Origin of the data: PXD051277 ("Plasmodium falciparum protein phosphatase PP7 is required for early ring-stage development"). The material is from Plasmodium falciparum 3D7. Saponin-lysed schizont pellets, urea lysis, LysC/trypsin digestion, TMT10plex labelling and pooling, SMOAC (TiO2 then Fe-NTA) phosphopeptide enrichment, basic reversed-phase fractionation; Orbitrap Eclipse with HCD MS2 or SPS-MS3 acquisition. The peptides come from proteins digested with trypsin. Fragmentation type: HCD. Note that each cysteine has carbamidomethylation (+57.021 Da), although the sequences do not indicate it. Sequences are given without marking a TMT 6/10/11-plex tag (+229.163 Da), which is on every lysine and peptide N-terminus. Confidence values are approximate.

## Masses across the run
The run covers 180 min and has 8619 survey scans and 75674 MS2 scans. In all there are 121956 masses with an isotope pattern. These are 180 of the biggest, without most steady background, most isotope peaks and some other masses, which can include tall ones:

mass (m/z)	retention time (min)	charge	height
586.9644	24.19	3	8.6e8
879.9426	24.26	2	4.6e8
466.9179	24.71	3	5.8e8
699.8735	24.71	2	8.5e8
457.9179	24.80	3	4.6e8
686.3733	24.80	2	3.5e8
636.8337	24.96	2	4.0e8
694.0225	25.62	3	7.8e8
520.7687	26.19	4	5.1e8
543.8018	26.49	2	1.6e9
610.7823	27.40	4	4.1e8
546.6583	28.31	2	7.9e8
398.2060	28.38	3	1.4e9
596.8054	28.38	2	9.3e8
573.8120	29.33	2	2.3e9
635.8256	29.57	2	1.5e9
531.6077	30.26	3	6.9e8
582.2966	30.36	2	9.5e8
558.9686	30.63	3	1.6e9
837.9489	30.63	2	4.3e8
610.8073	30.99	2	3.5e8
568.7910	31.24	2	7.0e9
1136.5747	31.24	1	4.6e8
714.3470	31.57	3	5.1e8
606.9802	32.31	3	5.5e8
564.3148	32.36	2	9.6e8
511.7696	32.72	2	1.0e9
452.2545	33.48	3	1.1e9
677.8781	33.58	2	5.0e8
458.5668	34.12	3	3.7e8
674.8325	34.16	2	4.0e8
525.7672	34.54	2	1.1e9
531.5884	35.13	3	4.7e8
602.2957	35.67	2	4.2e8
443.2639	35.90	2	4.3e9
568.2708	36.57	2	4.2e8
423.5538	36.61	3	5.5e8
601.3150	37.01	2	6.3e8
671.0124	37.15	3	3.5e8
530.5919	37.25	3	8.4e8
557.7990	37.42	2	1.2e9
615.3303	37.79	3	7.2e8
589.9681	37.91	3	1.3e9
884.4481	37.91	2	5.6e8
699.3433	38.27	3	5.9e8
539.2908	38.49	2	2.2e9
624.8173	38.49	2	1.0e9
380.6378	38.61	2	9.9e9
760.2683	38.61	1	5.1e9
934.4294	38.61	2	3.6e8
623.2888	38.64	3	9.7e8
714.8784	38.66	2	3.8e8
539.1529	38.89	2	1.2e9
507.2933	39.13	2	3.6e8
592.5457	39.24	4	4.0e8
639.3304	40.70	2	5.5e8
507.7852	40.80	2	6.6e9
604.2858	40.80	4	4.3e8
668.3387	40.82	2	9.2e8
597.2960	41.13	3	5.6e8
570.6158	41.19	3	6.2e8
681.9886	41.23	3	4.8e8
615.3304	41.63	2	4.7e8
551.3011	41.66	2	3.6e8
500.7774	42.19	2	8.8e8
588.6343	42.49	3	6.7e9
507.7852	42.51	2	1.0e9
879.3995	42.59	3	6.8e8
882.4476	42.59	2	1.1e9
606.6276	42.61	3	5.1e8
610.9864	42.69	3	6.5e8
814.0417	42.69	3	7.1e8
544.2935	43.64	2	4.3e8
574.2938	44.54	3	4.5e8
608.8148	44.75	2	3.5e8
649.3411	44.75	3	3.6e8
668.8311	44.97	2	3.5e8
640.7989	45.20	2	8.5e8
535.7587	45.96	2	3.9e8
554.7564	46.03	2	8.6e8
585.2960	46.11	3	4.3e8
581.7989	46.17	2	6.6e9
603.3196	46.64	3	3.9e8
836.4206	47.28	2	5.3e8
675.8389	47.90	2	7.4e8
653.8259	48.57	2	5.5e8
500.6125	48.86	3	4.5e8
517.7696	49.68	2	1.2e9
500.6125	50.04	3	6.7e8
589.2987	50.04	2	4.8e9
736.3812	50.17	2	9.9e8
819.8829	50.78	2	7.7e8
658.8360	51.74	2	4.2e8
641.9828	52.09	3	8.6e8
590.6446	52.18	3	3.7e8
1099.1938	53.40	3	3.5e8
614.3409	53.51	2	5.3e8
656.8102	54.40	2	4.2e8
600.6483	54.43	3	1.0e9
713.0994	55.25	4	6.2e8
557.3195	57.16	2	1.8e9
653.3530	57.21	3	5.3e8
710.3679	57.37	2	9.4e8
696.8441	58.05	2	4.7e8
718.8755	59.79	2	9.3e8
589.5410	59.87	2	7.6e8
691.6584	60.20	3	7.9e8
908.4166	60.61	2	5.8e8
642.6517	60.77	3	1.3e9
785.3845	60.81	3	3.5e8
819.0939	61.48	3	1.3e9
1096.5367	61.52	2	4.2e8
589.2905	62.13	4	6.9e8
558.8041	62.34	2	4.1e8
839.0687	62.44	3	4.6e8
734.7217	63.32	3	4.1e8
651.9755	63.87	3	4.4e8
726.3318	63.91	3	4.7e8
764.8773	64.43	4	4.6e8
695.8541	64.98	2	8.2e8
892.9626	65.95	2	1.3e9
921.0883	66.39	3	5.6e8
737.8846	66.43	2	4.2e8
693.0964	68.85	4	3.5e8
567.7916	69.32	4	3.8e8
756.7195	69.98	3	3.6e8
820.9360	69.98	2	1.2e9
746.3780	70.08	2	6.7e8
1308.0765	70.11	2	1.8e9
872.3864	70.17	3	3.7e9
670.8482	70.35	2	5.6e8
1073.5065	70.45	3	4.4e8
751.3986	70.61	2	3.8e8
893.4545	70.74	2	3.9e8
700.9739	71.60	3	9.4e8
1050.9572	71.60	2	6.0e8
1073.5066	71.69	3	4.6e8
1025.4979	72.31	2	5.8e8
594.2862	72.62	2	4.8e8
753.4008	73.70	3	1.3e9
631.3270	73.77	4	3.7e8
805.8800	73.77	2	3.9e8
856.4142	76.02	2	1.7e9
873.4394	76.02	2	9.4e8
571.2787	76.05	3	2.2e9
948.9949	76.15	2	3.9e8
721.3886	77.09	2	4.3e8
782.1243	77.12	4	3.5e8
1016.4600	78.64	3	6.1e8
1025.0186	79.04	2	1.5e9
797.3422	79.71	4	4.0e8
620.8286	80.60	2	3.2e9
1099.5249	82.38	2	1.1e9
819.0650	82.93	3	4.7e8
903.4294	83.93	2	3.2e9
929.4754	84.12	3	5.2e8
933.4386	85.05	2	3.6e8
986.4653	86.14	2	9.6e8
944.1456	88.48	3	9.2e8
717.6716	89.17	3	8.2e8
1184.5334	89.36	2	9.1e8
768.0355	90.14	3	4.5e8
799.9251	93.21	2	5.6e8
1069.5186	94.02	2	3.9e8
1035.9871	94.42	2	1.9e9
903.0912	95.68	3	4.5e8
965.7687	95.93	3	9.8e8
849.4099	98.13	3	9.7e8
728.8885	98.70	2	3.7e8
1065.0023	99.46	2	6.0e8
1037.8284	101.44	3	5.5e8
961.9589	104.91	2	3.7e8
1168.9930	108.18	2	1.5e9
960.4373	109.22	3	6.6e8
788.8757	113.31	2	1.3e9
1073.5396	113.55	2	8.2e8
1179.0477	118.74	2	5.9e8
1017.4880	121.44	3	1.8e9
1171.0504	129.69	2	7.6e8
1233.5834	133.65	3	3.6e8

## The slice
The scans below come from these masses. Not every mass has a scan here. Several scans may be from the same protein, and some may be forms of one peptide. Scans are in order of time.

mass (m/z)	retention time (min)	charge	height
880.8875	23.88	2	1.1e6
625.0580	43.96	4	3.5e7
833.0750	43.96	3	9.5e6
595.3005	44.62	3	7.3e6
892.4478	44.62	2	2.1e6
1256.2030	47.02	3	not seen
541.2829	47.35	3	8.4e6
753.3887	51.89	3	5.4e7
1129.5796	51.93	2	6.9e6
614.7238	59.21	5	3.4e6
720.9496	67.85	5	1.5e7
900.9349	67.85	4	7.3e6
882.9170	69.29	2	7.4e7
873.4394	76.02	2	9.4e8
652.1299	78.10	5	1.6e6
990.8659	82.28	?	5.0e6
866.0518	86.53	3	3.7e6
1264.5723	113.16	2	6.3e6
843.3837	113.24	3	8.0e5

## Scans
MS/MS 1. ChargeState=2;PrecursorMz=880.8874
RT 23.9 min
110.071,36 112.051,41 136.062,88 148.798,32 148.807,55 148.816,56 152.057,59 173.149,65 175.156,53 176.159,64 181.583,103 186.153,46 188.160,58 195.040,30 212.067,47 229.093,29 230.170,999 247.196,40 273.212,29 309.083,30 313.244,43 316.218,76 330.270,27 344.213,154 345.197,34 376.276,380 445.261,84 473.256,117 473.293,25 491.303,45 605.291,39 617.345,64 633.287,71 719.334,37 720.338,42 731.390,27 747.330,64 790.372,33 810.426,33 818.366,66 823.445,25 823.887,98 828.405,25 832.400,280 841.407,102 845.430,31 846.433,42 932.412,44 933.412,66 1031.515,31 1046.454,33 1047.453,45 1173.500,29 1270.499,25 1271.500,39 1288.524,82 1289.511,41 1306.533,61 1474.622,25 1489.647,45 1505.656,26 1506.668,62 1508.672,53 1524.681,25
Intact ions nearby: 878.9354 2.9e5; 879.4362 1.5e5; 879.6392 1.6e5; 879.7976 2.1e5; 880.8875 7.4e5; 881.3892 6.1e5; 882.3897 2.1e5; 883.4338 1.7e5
Best match: NECNANNGS[+79.9663]DK 99%
Labelled peaks: 230.170 [tag ion], 316.218 [a_1], 344.213 [b_1], 376.276 [y_1], 445.261 [a_2], 473.256 [b_2], 473.293 [y_2-H2O], 491.303 [y_2], 605.291 [a_3], 617.345 [y_4-H3PO4], 633.287 [b_3], 719.334 [a_4], 731.390 [y_5-H3PO4], 747.330 [b_4], 790.372 [a_5], 818.366 [b_5], 845.430 [y_6-H3PO4], 932.412 [b_6], 1046.454 [b_7], 1270.499 [y_9-H2O], 1271.500 [y_9-NH3], 1288.524 [y_9]

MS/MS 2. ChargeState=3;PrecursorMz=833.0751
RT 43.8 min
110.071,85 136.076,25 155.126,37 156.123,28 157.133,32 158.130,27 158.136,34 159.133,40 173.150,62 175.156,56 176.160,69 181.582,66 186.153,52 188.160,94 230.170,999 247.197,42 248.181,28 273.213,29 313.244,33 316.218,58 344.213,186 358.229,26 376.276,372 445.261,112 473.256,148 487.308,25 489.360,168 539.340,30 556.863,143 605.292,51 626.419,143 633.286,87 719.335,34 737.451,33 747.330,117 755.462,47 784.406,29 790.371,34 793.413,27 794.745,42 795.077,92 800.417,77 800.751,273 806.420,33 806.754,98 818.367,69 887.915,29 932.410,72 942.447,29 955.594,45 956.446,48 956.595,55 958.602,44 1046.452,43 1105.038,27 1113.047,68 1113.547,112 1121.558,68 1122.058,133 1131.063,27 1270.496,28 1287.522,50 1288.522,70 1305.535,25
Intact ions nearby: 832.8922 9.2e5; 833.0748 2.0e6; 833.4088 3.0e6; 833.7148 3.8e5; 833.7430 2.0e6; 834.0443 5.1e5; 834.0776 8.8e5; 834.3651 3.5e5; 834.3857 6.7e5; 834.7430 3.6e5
Against scan 1, this peptide measures about 736.44 Da heavier. The peaks in common include that scan's b_1, b_2, b_3, b_4, b_5, b_6, b_7 and y_1.
Best match: NECNANNGS[+79.9663]DKEHLK 99%
Labelled peaks: 110.071 [H immonium], 230.170 [tag ion], 316.218 [a_1], 344.213 [b_1], 376.276 [y_1], 445.261 [a_2], 473.256 [b_2], 489.360 [y_2], 556.863 [y_5++], 605.292 [a_3], 626.419 [y_3], 633.286 [b_3], 719.335 [a_4], 737.451 [y_4-H2O], 747.330 [b_4], 755.462 [y_4], 790.371 [a_5], 800.417 [parent-H3PO4+++], 818.367 [b_5], 932.410 [b_6], 1046.452 [b_7], 1287.522 [b_10-H3PO4], 1288.522 [b_10-H3PO4 M+1]

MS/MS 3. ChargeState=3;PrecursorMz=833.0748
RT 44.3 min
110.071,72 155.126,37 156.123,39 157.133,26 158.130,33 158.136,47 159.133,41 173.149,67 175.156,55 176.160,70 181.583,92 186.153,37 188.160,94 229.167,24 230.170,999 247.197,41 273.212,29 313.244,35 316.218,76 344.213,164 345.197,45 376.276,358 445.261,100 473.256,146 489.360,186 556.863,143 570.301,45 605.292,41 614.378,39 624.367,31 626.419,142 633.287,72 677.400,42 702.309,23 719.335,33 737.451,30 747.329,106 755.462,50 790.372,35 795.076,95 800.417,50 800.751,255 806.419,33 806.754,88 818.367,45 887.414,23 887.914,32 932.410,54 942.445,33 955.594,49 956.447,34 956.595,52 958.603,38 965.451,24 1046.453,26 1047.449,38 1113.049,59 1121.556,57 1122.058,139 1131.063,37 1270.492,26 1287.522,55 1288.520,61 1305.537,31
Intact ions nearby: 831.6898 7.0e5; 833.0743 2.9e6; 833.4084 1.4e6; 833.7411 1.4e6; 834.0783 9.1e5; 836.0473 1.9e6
Same precursor as scan 2. The peaks in common include scan 2's b_5, b_6, b_7, y_1, y_2, y_3, y_4 and y_5++.
Best match: NECNANNGS[+79.9663]DKEHLK 99%
Labelled peaks: 110.071 [H immonium], 230.170 [tag ion], 316.218 [a_1], 344.213 [b_1], 376.276 [y_1], 445.261 [a_2], 473.256 [b_2], 489.360 [y_2], 556.863 [y_5++], 605.292 [a_3], 614.378 [y_6++], 624.367 [int(KEH)], 626.419 [y_3], 633.287 [b_3], 677.400 [y_8-H3PO4++], 719.335 [a_4], 737.451 [y_4-H2O], 747.329 [b_4], 755.462 [y_4], 790.372 [a_5], 800.417 [parent-H3PO4+++], 818.367 [b_5], 887.414 [b_12-H3PO4++], 887.914 [b_12-H3PO4++ M+1], 932.410 [b_6], 1046.453 [b_7], 1287.522 [b_10-H3PO4], 1288.520 [b_10-H3PO4 M+1]

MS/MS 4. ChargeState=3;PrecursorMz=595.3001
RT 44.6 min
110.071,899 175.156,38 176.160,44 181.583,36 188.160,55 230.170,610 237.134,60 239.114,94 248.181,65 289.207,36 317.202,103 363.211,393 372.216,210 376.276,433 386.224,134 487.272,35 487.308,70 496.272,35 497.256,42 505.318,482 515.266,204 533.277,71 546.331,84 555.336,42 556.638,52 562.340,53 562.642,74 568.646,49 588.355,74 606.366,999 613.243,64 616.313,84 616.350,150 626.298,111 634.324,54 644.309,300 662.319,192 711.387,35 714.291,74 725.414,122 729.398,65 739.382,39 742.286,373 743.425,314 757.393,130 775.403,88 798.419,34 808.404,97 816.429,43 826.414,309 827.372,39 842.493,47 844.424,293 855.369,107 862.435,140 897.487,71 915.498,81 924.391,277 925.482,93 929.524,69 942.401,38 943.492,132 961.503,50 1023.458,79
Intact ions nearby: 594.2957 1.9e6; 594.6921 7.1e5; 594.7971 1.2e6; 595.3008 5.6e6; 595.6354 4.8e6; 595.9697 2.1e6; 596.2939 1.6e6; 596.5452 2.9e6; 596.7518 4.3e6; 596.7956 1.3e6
Best match: SS[+79.9663]EEISVHTEK 95%
Labelled peaks: 110.071 [H immonium], 230.170 [tag ion], 237.134 [int(VH)], 239.114 [int(HT)], 289.207 [a_1], 317.202 [b_1], 363.211 [y_4-H2O++], 372.216 [y_4++], 376.276 [y_1], 386.224 [b_2-H3PO4], 487.308 [y_2-H2O], 505.318 [y_2], 515.266 [b_3-H3PO4], 562.642 [parent-H3PO4+++], 588.355 [y_3-H2O], 606.366 [y_3], 613.243 [b_3], 644.309 [b_4-H3PO4], 714.291 [a_4], 725.414 [y_4-H2O], 742.286 [b_4], 743.425 [y_4], 757.393 [b_5-H3PO4], 827.372 [a_5], 842.493 [y_5], 844.424 [b_6-H3PO4], 855.369 [b_5], 924.391 [b_6-H2O], 929.524 [y_6], 942.401 [b_6], 943.492 [b_7-H3PO4], 1023.458 [b_7-H2O]

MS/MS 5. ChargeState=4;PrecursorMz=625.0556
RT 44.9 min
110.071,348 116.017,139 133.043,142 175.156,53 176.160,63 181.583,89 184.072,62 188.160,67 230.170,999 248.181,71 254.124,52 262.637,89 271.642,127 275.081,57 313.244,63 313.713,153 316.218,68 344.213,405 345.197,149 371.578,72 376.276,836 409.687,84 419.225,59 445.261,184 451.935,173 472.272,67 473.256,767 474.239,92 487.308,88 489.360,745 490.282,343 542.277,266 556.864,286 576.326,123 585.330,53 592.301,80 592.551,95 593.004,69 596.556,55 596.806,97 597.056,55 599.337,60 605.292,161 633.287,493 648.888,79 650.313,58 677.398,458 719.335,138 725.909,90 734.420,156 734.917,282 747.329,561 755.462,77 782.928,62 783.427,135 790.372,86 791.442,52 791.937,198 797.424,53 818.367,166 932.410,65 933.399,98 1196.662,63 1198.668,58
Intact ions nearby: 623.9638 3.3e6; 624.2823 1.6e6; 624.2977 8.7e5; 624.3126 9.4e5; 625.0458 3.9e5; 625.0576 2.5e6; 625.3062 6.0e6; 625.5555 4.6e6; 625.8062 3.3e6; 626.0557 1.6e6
The same neutral mass as scan 3, at another charge. Shared peaks include that scan's b_3, b_4, b_5, b_6, y_1, y_2, y_4 and y_5++.
Best match: NECNANNGS[+79.9663]DKEHLK 99%
Labelled peaks: 110.071 [H immonium], 133.043 [C(cam) immonium], 230.170 [tag ion], 275.081 [int(CN)], 313.713 [y_3++], 316.218 [a_1], 344.213 [b_1], 371.578 [y_5+++], 376.276 [y_1], 445.261 [a_2], 473.256 [b_2], 487.308 [int(KE)], 489.360 [y_2], 556.864 [y_5++], 605.292 [a_3], 633.287 [b_3], 648.888 [y_7-H3PO4++], 677.398 [y_8-H3PO4++], 719.335 [a_4], 734.420 [y_9-H3PO4++], 747.329 [b_4], 755.462 [y_4], 790.372 [a_5], 791.442 [y_10-H3PO4++], 818.367 [b_5], 932.410 [b_6]

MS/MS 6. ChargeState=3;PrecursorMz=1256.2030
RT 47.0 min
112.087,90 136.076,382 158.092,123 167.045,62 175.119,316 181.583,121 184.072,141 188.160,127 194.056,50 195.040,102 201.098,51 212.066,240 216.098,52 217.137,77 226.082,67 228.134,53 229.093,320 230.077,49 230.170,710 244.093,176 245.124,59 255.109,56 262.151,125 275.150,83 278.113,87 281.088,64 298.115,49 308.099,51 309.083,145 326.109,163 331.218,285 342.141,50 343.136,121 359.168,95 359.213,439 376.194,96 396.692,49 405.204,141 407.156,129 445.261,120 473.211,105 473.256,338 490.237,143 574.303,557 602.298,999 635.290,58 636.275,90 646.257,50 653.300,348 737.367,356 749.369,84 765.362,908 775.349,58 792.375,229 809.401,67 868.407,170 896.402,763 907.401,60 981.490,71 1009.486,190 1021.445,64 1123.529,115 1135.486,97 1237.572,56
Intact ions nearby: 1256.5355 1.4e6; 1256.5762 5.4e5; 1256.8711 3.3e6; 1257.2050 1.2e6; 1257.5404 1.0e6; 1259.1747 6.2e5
Best match: ENEYMINNNMNGNNNNNNNYNNDRYNNSR 99%
Labelled peaks: 112.087 [R-NH3 immonium], 136.076 [Y immonium], 158.092 [y_1-NH3], 175.119 [y_1], 201.098 [int(NN-CO)], 216.098 [int(NE-CO)], 226.082 [int(NE-H2O)], 228.134 [int(IN)], 229.093 [int(NN)], 230.077 [int(ND)], 230.170 [tag ion], 244.093 [int(NE)], 245.124 [y_2-NH3], 262.151 [y_2], 278.113 [int(NY)], 331.218 [a_1], 343.136 [int(NNN)], 359.168 [y_3-NH3], 359.213 [b_1], 376.194 [y_3], 396.692 [y_6-NH3++], 405.204 [y_6++], 407.156 [int(NEY)], 445.261 [a_2], 473.211 [y_4-NH3], 473.256 [b_2], 490.237 [y_4], 574.303 [a_3], 602.298 [b_3], 635.290 [y_5-H2O], 636.275 [y_5-NH3], 653.300 [y_5], 737.367 [a_4], 765.362 [b_4], 792.375 [y_6-NH3], 809.401 [y_6], 868.407 [a_5], 896.402 [b_5], 907.401 [y_7-NH3], 981.490 [a_6], 1009.486 [b_6], 1021.445 [y_8-NH3], 1123.529 [b_7], 1135.486 [y_9-NH3], 1237.572 [b_8]

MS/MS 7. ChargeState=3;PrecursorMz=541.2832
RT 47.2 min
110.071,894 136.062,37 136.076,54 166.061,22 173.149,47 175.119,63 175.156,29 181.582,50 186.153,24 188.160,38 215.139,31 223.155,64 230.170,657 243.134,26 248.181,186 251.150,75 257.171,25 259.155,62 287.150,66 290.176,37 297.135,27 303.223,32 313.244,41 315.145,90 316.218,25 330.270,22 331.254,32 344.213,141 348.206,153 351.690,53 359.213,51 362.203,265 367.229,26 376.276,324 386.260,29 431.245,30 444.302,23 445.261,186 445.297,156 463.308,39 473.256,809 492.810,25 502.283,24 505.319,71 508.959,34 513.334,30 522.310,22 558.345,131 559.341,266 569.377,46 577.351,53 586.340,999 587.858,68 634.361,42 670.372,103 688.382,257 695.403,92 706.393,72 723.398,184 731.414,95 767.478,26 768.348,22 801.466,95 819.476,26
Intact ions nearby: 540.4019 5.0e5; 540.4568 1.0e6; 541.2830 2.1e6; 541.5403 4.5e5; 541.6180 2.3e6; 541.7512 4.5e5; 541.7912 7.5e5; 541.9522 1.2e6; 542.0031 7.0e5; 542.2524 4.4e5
Best match: NELHIENS[+79.9663]K 99%
Labelled peaks: 110.071 [H immonium], 215.139 [int(EL-CO)], 223.155 [y_2-H3PO4++], 230.170 [tag ion], 243.134 [int(EL)], 251.150 [int(LH)], 316.218 [a_1], 344.213 [b_1], 362.203 [b_4++], 376.276 [y_1], 445.261 [a_2], 445.297 [y_2-H3PO4], 473.256 [b_2], 558.345 [a_3], 559.341 [y_3-H3PO4], 586.340 [b_3], 688.382 [y_4-H3PO4], 695.403 [a_4], 723.398 [b_4], 768.348 [y_4-H2O], 801.466 [y_5-H3PO4]

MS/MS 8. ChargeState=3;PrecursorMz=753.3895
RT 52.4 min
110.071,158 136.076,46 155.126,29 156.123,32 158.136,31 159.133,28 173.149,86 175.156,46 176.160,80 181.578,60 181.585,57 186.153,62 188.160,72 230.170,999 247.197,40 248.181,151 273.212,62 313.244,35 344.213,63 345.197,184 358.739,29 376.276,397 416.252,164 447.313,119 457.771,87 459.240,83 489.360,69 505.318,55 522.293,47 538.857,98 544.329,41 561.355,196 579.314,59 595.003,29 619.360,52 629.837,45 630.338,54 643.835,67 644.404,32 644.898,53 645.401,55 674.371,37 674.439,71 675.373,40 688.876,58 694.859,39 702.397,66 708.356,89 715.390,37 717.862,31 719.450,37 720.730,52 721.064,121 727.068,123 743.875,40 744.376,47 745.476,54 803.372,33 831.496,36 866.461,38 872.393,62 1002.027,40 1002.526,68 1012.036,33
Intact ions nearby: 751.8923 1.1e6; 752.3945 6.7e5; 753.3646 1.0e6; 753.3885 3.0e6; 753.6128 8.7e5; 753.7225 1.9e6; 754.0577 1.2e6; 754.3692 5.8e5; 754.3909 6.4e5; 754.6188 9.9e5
Best match: KEDT[+79.9663]ENEEAINAK 99%
Labelled peaks: 230.170 [tag ion], 358.739 [b_2++], 376.276 [y_1], 416.252 [b_3++], 447.313 [y_2], 457.771 [b_4-H3PO4++], 522.293 [b_5-H3PO4++], 544.329 [y_3-NH3], 561.355 [y_3], 579.314 [b_6-H3PO4++], 643.835 [b_7-H3PO4++], 674.439 [y_4], 708.356 [b_8-H3PO4++], 720.730 [parent-H3PO4+++], 721.064 [parent-H3PO4+++ M+1], 743.875 [b_9-H3PO4++], 744.376 [b_9-H3PO4++ M+1], 745.476 [y_5], 831.496 [b_3]

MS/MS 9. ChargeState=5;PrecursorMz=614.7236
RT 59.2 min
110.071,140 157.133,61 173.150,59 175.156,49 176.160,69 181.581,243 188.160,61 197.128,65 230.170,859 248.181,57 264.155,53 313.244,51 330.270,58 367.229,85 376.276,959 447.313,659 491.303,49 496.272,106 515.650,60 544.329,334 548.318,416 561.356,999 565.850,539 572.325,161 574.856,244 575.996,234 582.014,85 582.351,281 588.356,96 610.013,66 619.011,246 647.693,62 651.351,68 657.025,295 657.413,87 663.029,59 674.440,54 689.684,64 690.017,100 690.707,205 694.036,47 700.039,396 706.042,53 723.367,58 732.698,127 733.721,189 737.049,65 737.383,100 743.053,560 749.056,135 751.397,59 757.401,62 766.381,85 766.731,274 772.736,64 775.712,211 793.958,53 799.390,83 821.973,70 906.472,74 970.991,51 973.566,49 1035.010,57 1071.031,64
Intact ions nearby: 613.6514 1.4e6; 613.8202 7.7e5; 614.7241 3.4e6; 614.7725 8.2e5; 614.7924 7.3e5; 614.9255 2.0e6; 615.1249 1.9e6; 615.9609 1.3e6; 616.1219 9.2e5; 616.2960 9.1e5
Against scan 8, this peptide measures about 811.43 Da heavier. Recurring here: scan 8's y_1, y_2, y_3 and y_4. Moved by the same mass, divided by the ion's charge: scan 8's b_3++ to 821.973 (b_8++ here).
Best match: HETSKKEDT[+79.9663]ENEEAINAK 75%; alternatively HETS[+79.9663]KKEDTENEEAINAK 10%; alternatively HET[+79.9663]SKKEDTENEEAINAK 10%
Labelled peaks, assuming the first: 110.071 [H immonium], 230.170 [tag ion], 367.229 [b_1], 376.276 [y_1], 447.313 [y_2], 496.272 [b_2], 544.329 [y_3-NH3], 548.318 [b_8+++], 561.356 [y_3], 657.413 [y_4-NH3], 674.440 [y_4], 689.684 [b_11+++], 690.017 [b_11+++ M+1], 732.698 [b_12+++], 775.712 [b_13+++], 799.390 [b_14+++], 821.973 [b_8++]

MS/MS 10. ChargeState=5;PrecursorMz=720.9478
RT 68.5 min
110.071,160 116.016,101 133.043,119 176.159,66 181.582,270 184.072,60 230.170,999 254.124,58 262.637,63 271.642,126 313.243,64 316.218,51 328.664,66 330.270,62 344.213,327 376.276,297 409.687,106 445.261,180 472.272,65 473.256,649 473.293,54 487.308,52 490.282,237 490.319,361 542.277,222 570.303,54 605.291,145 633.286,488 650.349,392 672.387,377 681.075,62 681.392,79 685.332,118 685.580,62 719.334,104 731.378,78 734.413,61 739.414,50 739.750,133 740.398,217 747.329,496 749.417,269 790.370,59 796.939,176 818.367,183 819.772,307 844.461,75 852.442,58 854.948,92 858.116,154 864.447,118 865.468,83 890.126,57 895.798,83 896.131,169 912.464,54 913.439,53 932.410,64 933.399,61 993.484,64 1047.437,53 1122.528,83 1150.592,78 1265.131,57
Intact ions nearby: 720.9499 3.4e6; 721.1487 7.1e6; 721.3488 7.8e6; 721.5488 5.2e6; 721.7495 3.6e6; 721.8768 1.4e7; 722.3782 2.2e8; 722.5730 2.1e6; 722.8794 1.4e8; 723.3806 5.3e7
Relative to scan 2, this peptide measures about 1103.50 Da heavier. The peaks in common include that scan's b_1, b_2, b_3, b_4, b_5, b_6 and y_1.
Best match: NECNANNGS[+79.9663]DKEHLKEEDVCNK 99%
Labelled peaks: 110.071 [H immonium], 133.043 [C(cam) immonium], 230.170 [tag ion], 316.218 [a_1], 344.213 [b_1], 376.276 [y_1], 445.261 [a_2], 473.256 [b_2], 473.293 [y_2-NH3], 487.308 [int(KE)], 490.319 [y_2], 605.291 [a_3], 633.286 [b_3], 650.349 [y_3], 719.334 [a_4], 731.378 [int(KEED)], 739.414 [y_12+++], 740.398 [y_8++], 747.329 [b_4], 749.417 [y_4], 790.370 [a_5], 796.939 [y_9++], 818.367 [b_5], 864.447 [y_5], 865.468 [y_10++], 932.410 [b_6], 993.484 [y_6], 1122.528 [y_7]

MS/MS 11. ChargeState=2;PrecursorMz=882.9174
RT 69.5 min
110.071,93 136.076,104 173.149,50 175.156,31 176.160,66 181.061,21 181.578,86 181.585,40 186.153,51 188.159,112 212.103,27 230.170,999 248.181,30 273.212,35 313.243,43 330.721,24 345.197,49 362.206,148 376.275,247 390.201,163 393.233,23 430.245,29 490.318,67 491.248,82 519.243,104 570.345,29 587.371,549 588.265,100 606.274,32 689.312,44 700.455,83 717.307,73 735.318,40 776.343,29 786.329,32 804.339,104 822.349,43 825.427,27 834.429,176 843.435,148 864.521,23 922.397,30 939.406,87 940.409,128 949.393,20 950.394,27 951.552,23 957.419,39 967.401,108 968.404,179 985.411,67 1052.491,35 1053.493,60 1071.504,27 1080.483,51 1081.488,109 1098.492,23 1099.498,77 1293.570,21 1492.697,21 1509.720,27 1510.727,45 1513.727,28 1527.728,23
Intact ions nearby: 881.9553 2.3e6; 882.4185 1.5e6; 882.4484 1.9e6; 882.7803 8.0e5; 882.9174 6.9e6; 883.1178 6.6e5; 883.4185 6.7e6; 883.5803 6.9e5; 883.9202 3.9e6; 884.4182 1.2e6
Best match: CESES[+79.9663]YLPNK 98%
Labelled peaks: 136.076 [Y immonium], 230.170 [tag ion], 362.206 [a_1], 376.275 [y_1], 390.201 [b_1], 490.318 [y_2], 491.248 [a_2], 519.243 [b_2], 570.345 [y_3-NH3], 587.371 [y_3], 588.265 [b_3-H2O], 606.274 [b_3], 700.455 [y_4], 717.307 [b_4-H2O], 735.318 [b_4], 804.339 [b_5-H3PO4], 967.401 [b_6-H3PO4], 1080.483 [b_7-H3PO4]

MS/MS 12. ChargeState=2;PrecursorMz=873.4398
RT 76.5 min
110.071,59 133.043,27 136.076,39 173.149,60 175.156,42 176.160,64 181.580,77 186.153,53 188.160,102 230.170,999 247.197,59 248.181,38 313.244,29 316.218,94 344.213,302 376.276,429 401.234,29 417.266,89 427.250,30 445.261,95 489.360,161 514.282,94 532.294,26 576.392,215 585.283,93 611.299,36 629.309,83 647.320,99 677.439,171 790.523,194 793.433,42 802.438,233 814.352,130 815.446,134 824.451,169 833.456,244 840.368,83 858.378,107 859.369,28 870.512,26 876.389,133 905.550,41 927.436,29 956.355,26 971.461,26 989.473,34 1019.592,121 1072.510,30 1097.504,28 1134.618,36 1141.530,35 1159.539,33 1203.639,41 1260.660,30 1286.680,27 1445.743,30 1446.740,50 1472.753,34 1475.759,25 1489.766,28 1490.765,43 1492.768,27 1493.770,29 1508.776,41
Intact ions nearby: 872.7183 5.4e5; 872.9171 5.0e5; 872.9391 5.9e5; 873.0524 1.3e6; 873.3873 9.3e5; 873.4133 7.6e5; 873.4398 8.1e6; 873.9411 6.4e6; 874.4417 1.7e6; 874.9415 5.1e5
Best match: NTS[+79.9663]DNDLTSLK 99%
Labelled peaks: 230.170 [tag ion], 316.218 [a_1], 344.213 [b_1], 376.276 [y_1], 417.266 [a_2], 427.250 [b_2-H2O], 445.261 [b_2], 489.360 [y_2], 514.282 [b_3-H3PO4], 576.392 [y_3], 629.309 [b_4-H3PO4], 677.439 [y_4], 790.523 [y_5], 824.451 [parent-H3PO4++], 858.378 [b_6-H3PO4], 905.550 [y_6], 956.355 [b_6], 971.461 [b_7-H3PO4], 1019.592 [y_7], 1072.510 [b_8-H3PO4], 1134.618 [y_8], 1159.539 [b_9-H3PO4], 1203.639 [y_9-H3PO4]

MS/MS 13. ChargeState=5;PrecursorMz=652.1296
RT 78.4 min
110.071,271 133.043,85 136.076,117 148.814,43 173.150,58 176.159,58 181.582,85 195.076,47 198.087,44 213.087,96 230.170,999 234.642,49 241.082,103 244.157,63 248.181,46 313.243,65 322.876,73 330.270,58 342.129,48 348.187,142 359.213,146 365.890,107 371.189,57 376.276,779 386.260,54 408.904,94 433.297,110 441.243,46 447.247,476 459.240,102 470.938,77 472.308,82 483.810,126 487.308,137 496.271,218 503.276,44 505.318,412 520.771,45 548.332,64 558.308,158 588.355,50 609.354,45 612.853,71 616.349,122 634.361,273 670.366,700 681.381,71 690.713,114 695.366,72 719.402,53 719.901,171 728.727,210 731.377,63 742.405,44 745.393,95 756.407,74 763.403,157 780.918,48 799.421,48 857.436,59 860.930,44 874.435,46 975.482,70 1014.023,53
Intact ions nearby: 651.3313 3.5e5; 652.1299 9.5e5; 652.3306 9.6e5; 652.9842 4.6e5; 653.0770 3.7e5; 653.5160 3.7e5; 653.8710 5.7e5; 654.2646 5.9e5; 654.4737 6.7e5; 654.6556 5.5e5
Best match: EHLKEEDVCNKNT[+79.9663]EEEEK 99%
Labelled peaks: 110.071 [H immonium], 133.043 [C(cam) immonium], 230.170 [tag ion], 244.157 [y_2-H2O++], 322.876 [b_4+++], 359.213 [b_1], 365.890 [b_5+++], 376.276 [y_1], 408.904 [b_6+++], 447.247 [b_7+++], 472.308 [int(NK)], 483.810 [b_4++], 487.308 [y_2-H2O], 496.271 [b_2], 505.318 [y_2], 548.332 [b_5++], 609.354 [b_3], 612.853 [b_6++], 616.349 [y_3-H2O], 634.361 [y_3], 670.366 [b_7++], 690.713 [b_11+++], 719.901 [b_8++], 728.727 [b_12+++], 731.377 [int(KEED)], 745.393 [y_4-H2O], 763.403 [y_4], 780.918 [y_9-H3PO4++], 860.930 [y_10-H3PO4++], 874.435 [y_5-H2O], 975.482 [y_6-H3PO4]

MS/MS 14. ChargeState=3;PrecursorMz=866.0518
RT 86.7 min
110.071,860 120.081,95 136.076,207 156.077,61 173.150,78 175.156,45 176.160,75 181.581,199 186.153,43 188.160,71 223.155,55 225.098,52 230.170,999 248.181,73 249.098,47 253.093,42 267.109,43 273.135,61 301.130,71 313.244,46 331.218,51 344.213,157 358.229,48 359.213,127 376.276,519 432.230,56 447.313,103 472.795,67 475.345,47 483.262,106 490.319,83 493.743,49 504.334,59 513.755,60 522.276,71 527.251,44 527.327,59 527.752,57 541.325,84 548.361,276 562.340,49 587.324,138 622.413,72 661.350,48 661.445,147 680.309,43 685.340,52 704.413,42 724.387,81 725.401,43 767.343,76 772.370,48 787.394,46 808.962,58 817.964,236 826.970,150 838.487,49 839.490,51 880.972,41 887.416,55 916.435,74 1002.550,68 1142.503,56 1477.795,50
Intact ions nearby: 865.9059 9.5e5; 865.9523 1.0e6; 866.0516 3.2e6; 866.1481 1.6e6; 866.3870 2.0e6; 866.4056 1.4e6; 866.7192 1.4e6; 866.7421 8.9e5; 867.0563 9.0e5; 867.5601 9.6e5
Best match: EYYSNASDFSGT[+79.9663]S[+79.9663]HLTAK 25%; alternatively EYYSNAS[+79.9663]DFSGTS[+79.9663]HLTAK 20%; alternatively EYYSNASDFS[+79.9663]GTS[+79.9663]HLTAK 20%; alternatively EYYSNAS[+79.9663]DFS[+79.9663]GTSHLTAK 10%; alternatively another sequence or form 25%
Labelled peaks, assuming the first: 110.071 [H immonium], 120.081 [F immonium], 136.076 [Y immonium], 230.170 [tag ion], 331.218 [a_1], 359.213 [b_1], 376.276 [y_1], 447.313 [y_2], 522.276 [b_2], 548.361 [y_3], 661.445 [y_4], 685.340 [b_3], 772.370 [b_4]

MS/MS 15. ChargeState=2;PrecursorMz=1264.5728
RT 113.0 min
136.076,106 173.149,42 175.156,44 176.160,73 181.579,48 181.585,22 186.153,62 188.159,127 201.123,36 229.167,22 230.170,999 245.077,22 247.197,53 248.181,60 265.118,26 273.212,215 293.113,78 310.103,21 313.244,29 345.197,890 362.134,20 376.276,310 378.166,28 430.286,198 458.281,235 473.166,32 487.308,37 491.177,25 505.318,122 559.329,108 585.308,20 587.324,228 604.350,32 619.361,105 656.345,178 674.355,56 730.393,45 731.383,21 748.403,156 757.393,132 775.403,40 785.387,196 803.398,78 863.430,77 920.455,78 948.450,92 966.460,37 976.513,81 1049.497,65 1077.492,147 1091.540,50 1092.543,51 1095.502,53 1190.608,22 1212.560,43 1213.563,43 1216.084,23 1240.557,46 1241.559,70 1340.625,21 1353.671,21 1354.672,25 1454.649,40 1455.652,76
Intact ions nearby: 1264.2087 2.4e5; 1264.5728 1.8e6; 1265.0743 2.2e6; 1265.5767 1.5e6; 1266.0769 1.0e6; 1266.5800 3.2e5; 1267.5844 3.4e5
Best match: DLES[+79.9663]EYEYVDIDENEK 90%; alternatively DLESEYEY[+79.9663]VDIDENEK 5%
Labelled peaks, assuming the first: 136.076 [Y immonium], 230.170 [tag ion], 245.077 [int(DE)], 265.118 [int(EY-CO)], 293.113 [int(EY)], 345.197 [b_1], 376.276 [y_1], 378.166 [int(YVD)], 430.286 [a_2], 458.281 [b_2], 487.308 [y_2-H2O], 505.318 [y_2], 559.329 [a_3], 587.324 [b_3], 619.361 [y_3], 656.345 [b_4-H3PO4], 730.393 [y_4-H2O], 731.383 [y_4-NH3], 748.403 [y_4], 785.387 [b_5-H3PO4], 863.430 [y_5], 948.450 [b_6-H3PO4], 976.513 [y_6], 1077.492 [b_7-H3PO4], 1091.540 [y_7], 1092.543 [y_7 M+1], 1190.608 [y_8], 1240.557 [b_8-H3PO4], 1241.559 [b_8-H3PO4 M+1], 1353.671 [y_9], 1354.672 [y_9 M+1], 1454.649 [b_10-H3PO4]

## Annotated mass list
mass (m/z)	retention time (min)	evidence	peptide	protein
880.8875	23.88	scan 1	NECNANNGS[+79.9663]DK	PFD0985w
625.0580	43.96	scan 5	NECNANNGS[+79.9663]DKEHLK	PFD0985w
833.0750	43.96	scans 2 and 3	NECNANNGS[+79.9663]DKEHLK	PFD0985w
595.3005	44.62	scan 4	SS[+79.9663]EEISVHTEK	PFD0985w
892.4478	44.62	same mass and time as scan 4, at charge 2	SS[+79.9663]EEISVHTEK	PFD0985w
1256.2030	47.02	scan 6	ENEYMINNNMNGNNNNNNNYNNDRYNNSR	PFD0985w
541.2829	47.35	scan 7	NELHIENS[+79.9663]K	PFD0985w
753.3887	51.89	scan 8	KEDT[+79.9663]ENEEAINAK	PFD0985w
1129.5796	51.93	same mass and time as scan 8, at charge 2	KEDT[+79.9663]ENEEAINAK	PFD0985w
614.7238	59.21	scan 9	HETSKKEDT[+79.9663]ENEEAINAK (site uncertain)	PFD0985w
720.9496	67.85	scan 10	NECNANNGS[+79.9663]DKEHLKEEDVCNK	PFD0985w
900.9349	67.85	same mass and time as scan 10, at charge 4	NECNANNGS[+79.9663]DKEHLKEEDVCNK	PFD0985w
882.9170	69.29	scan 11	CESES[+79.9663]YLPNK	PFD0985w
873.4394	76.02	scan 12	NTS[+79.9663]DNDLTSLK	PFD0985w
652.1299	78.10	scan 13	EHLKEEDVCNKNT[+79.9663]EEEEK	PFD0985w
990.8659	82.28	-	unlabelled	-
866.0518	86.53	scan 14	EYYSNASDFSGT[+79.9663]S[+79.9663]HLTAK (only a guess)	PFD0985w, if the peptide is right
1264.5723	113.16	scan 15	DLES[+79.9663]EYEYVDIDENEK (site uncertain)	PFD0985w
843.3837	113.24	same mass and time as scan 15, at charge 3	DLES[+79.9663]EYEYVDIDENEK (site uncertain)	PFD0985w

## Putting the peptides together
- Scans 1, 2, 3, 4, 5, 6, 7, 8, 9, 10, 11, 12, 13 and 15: 12 peptides of AP2/ERF domain-containing protein PFD0985w (PFD0985w, Q8I1N6). These scans cover residues 21-29, 76-86, 601-616, 687-704, 720-748, 942-970, 1279-1288 and 1872-1882 of its 3473 residues. Scan 14 may belong here too.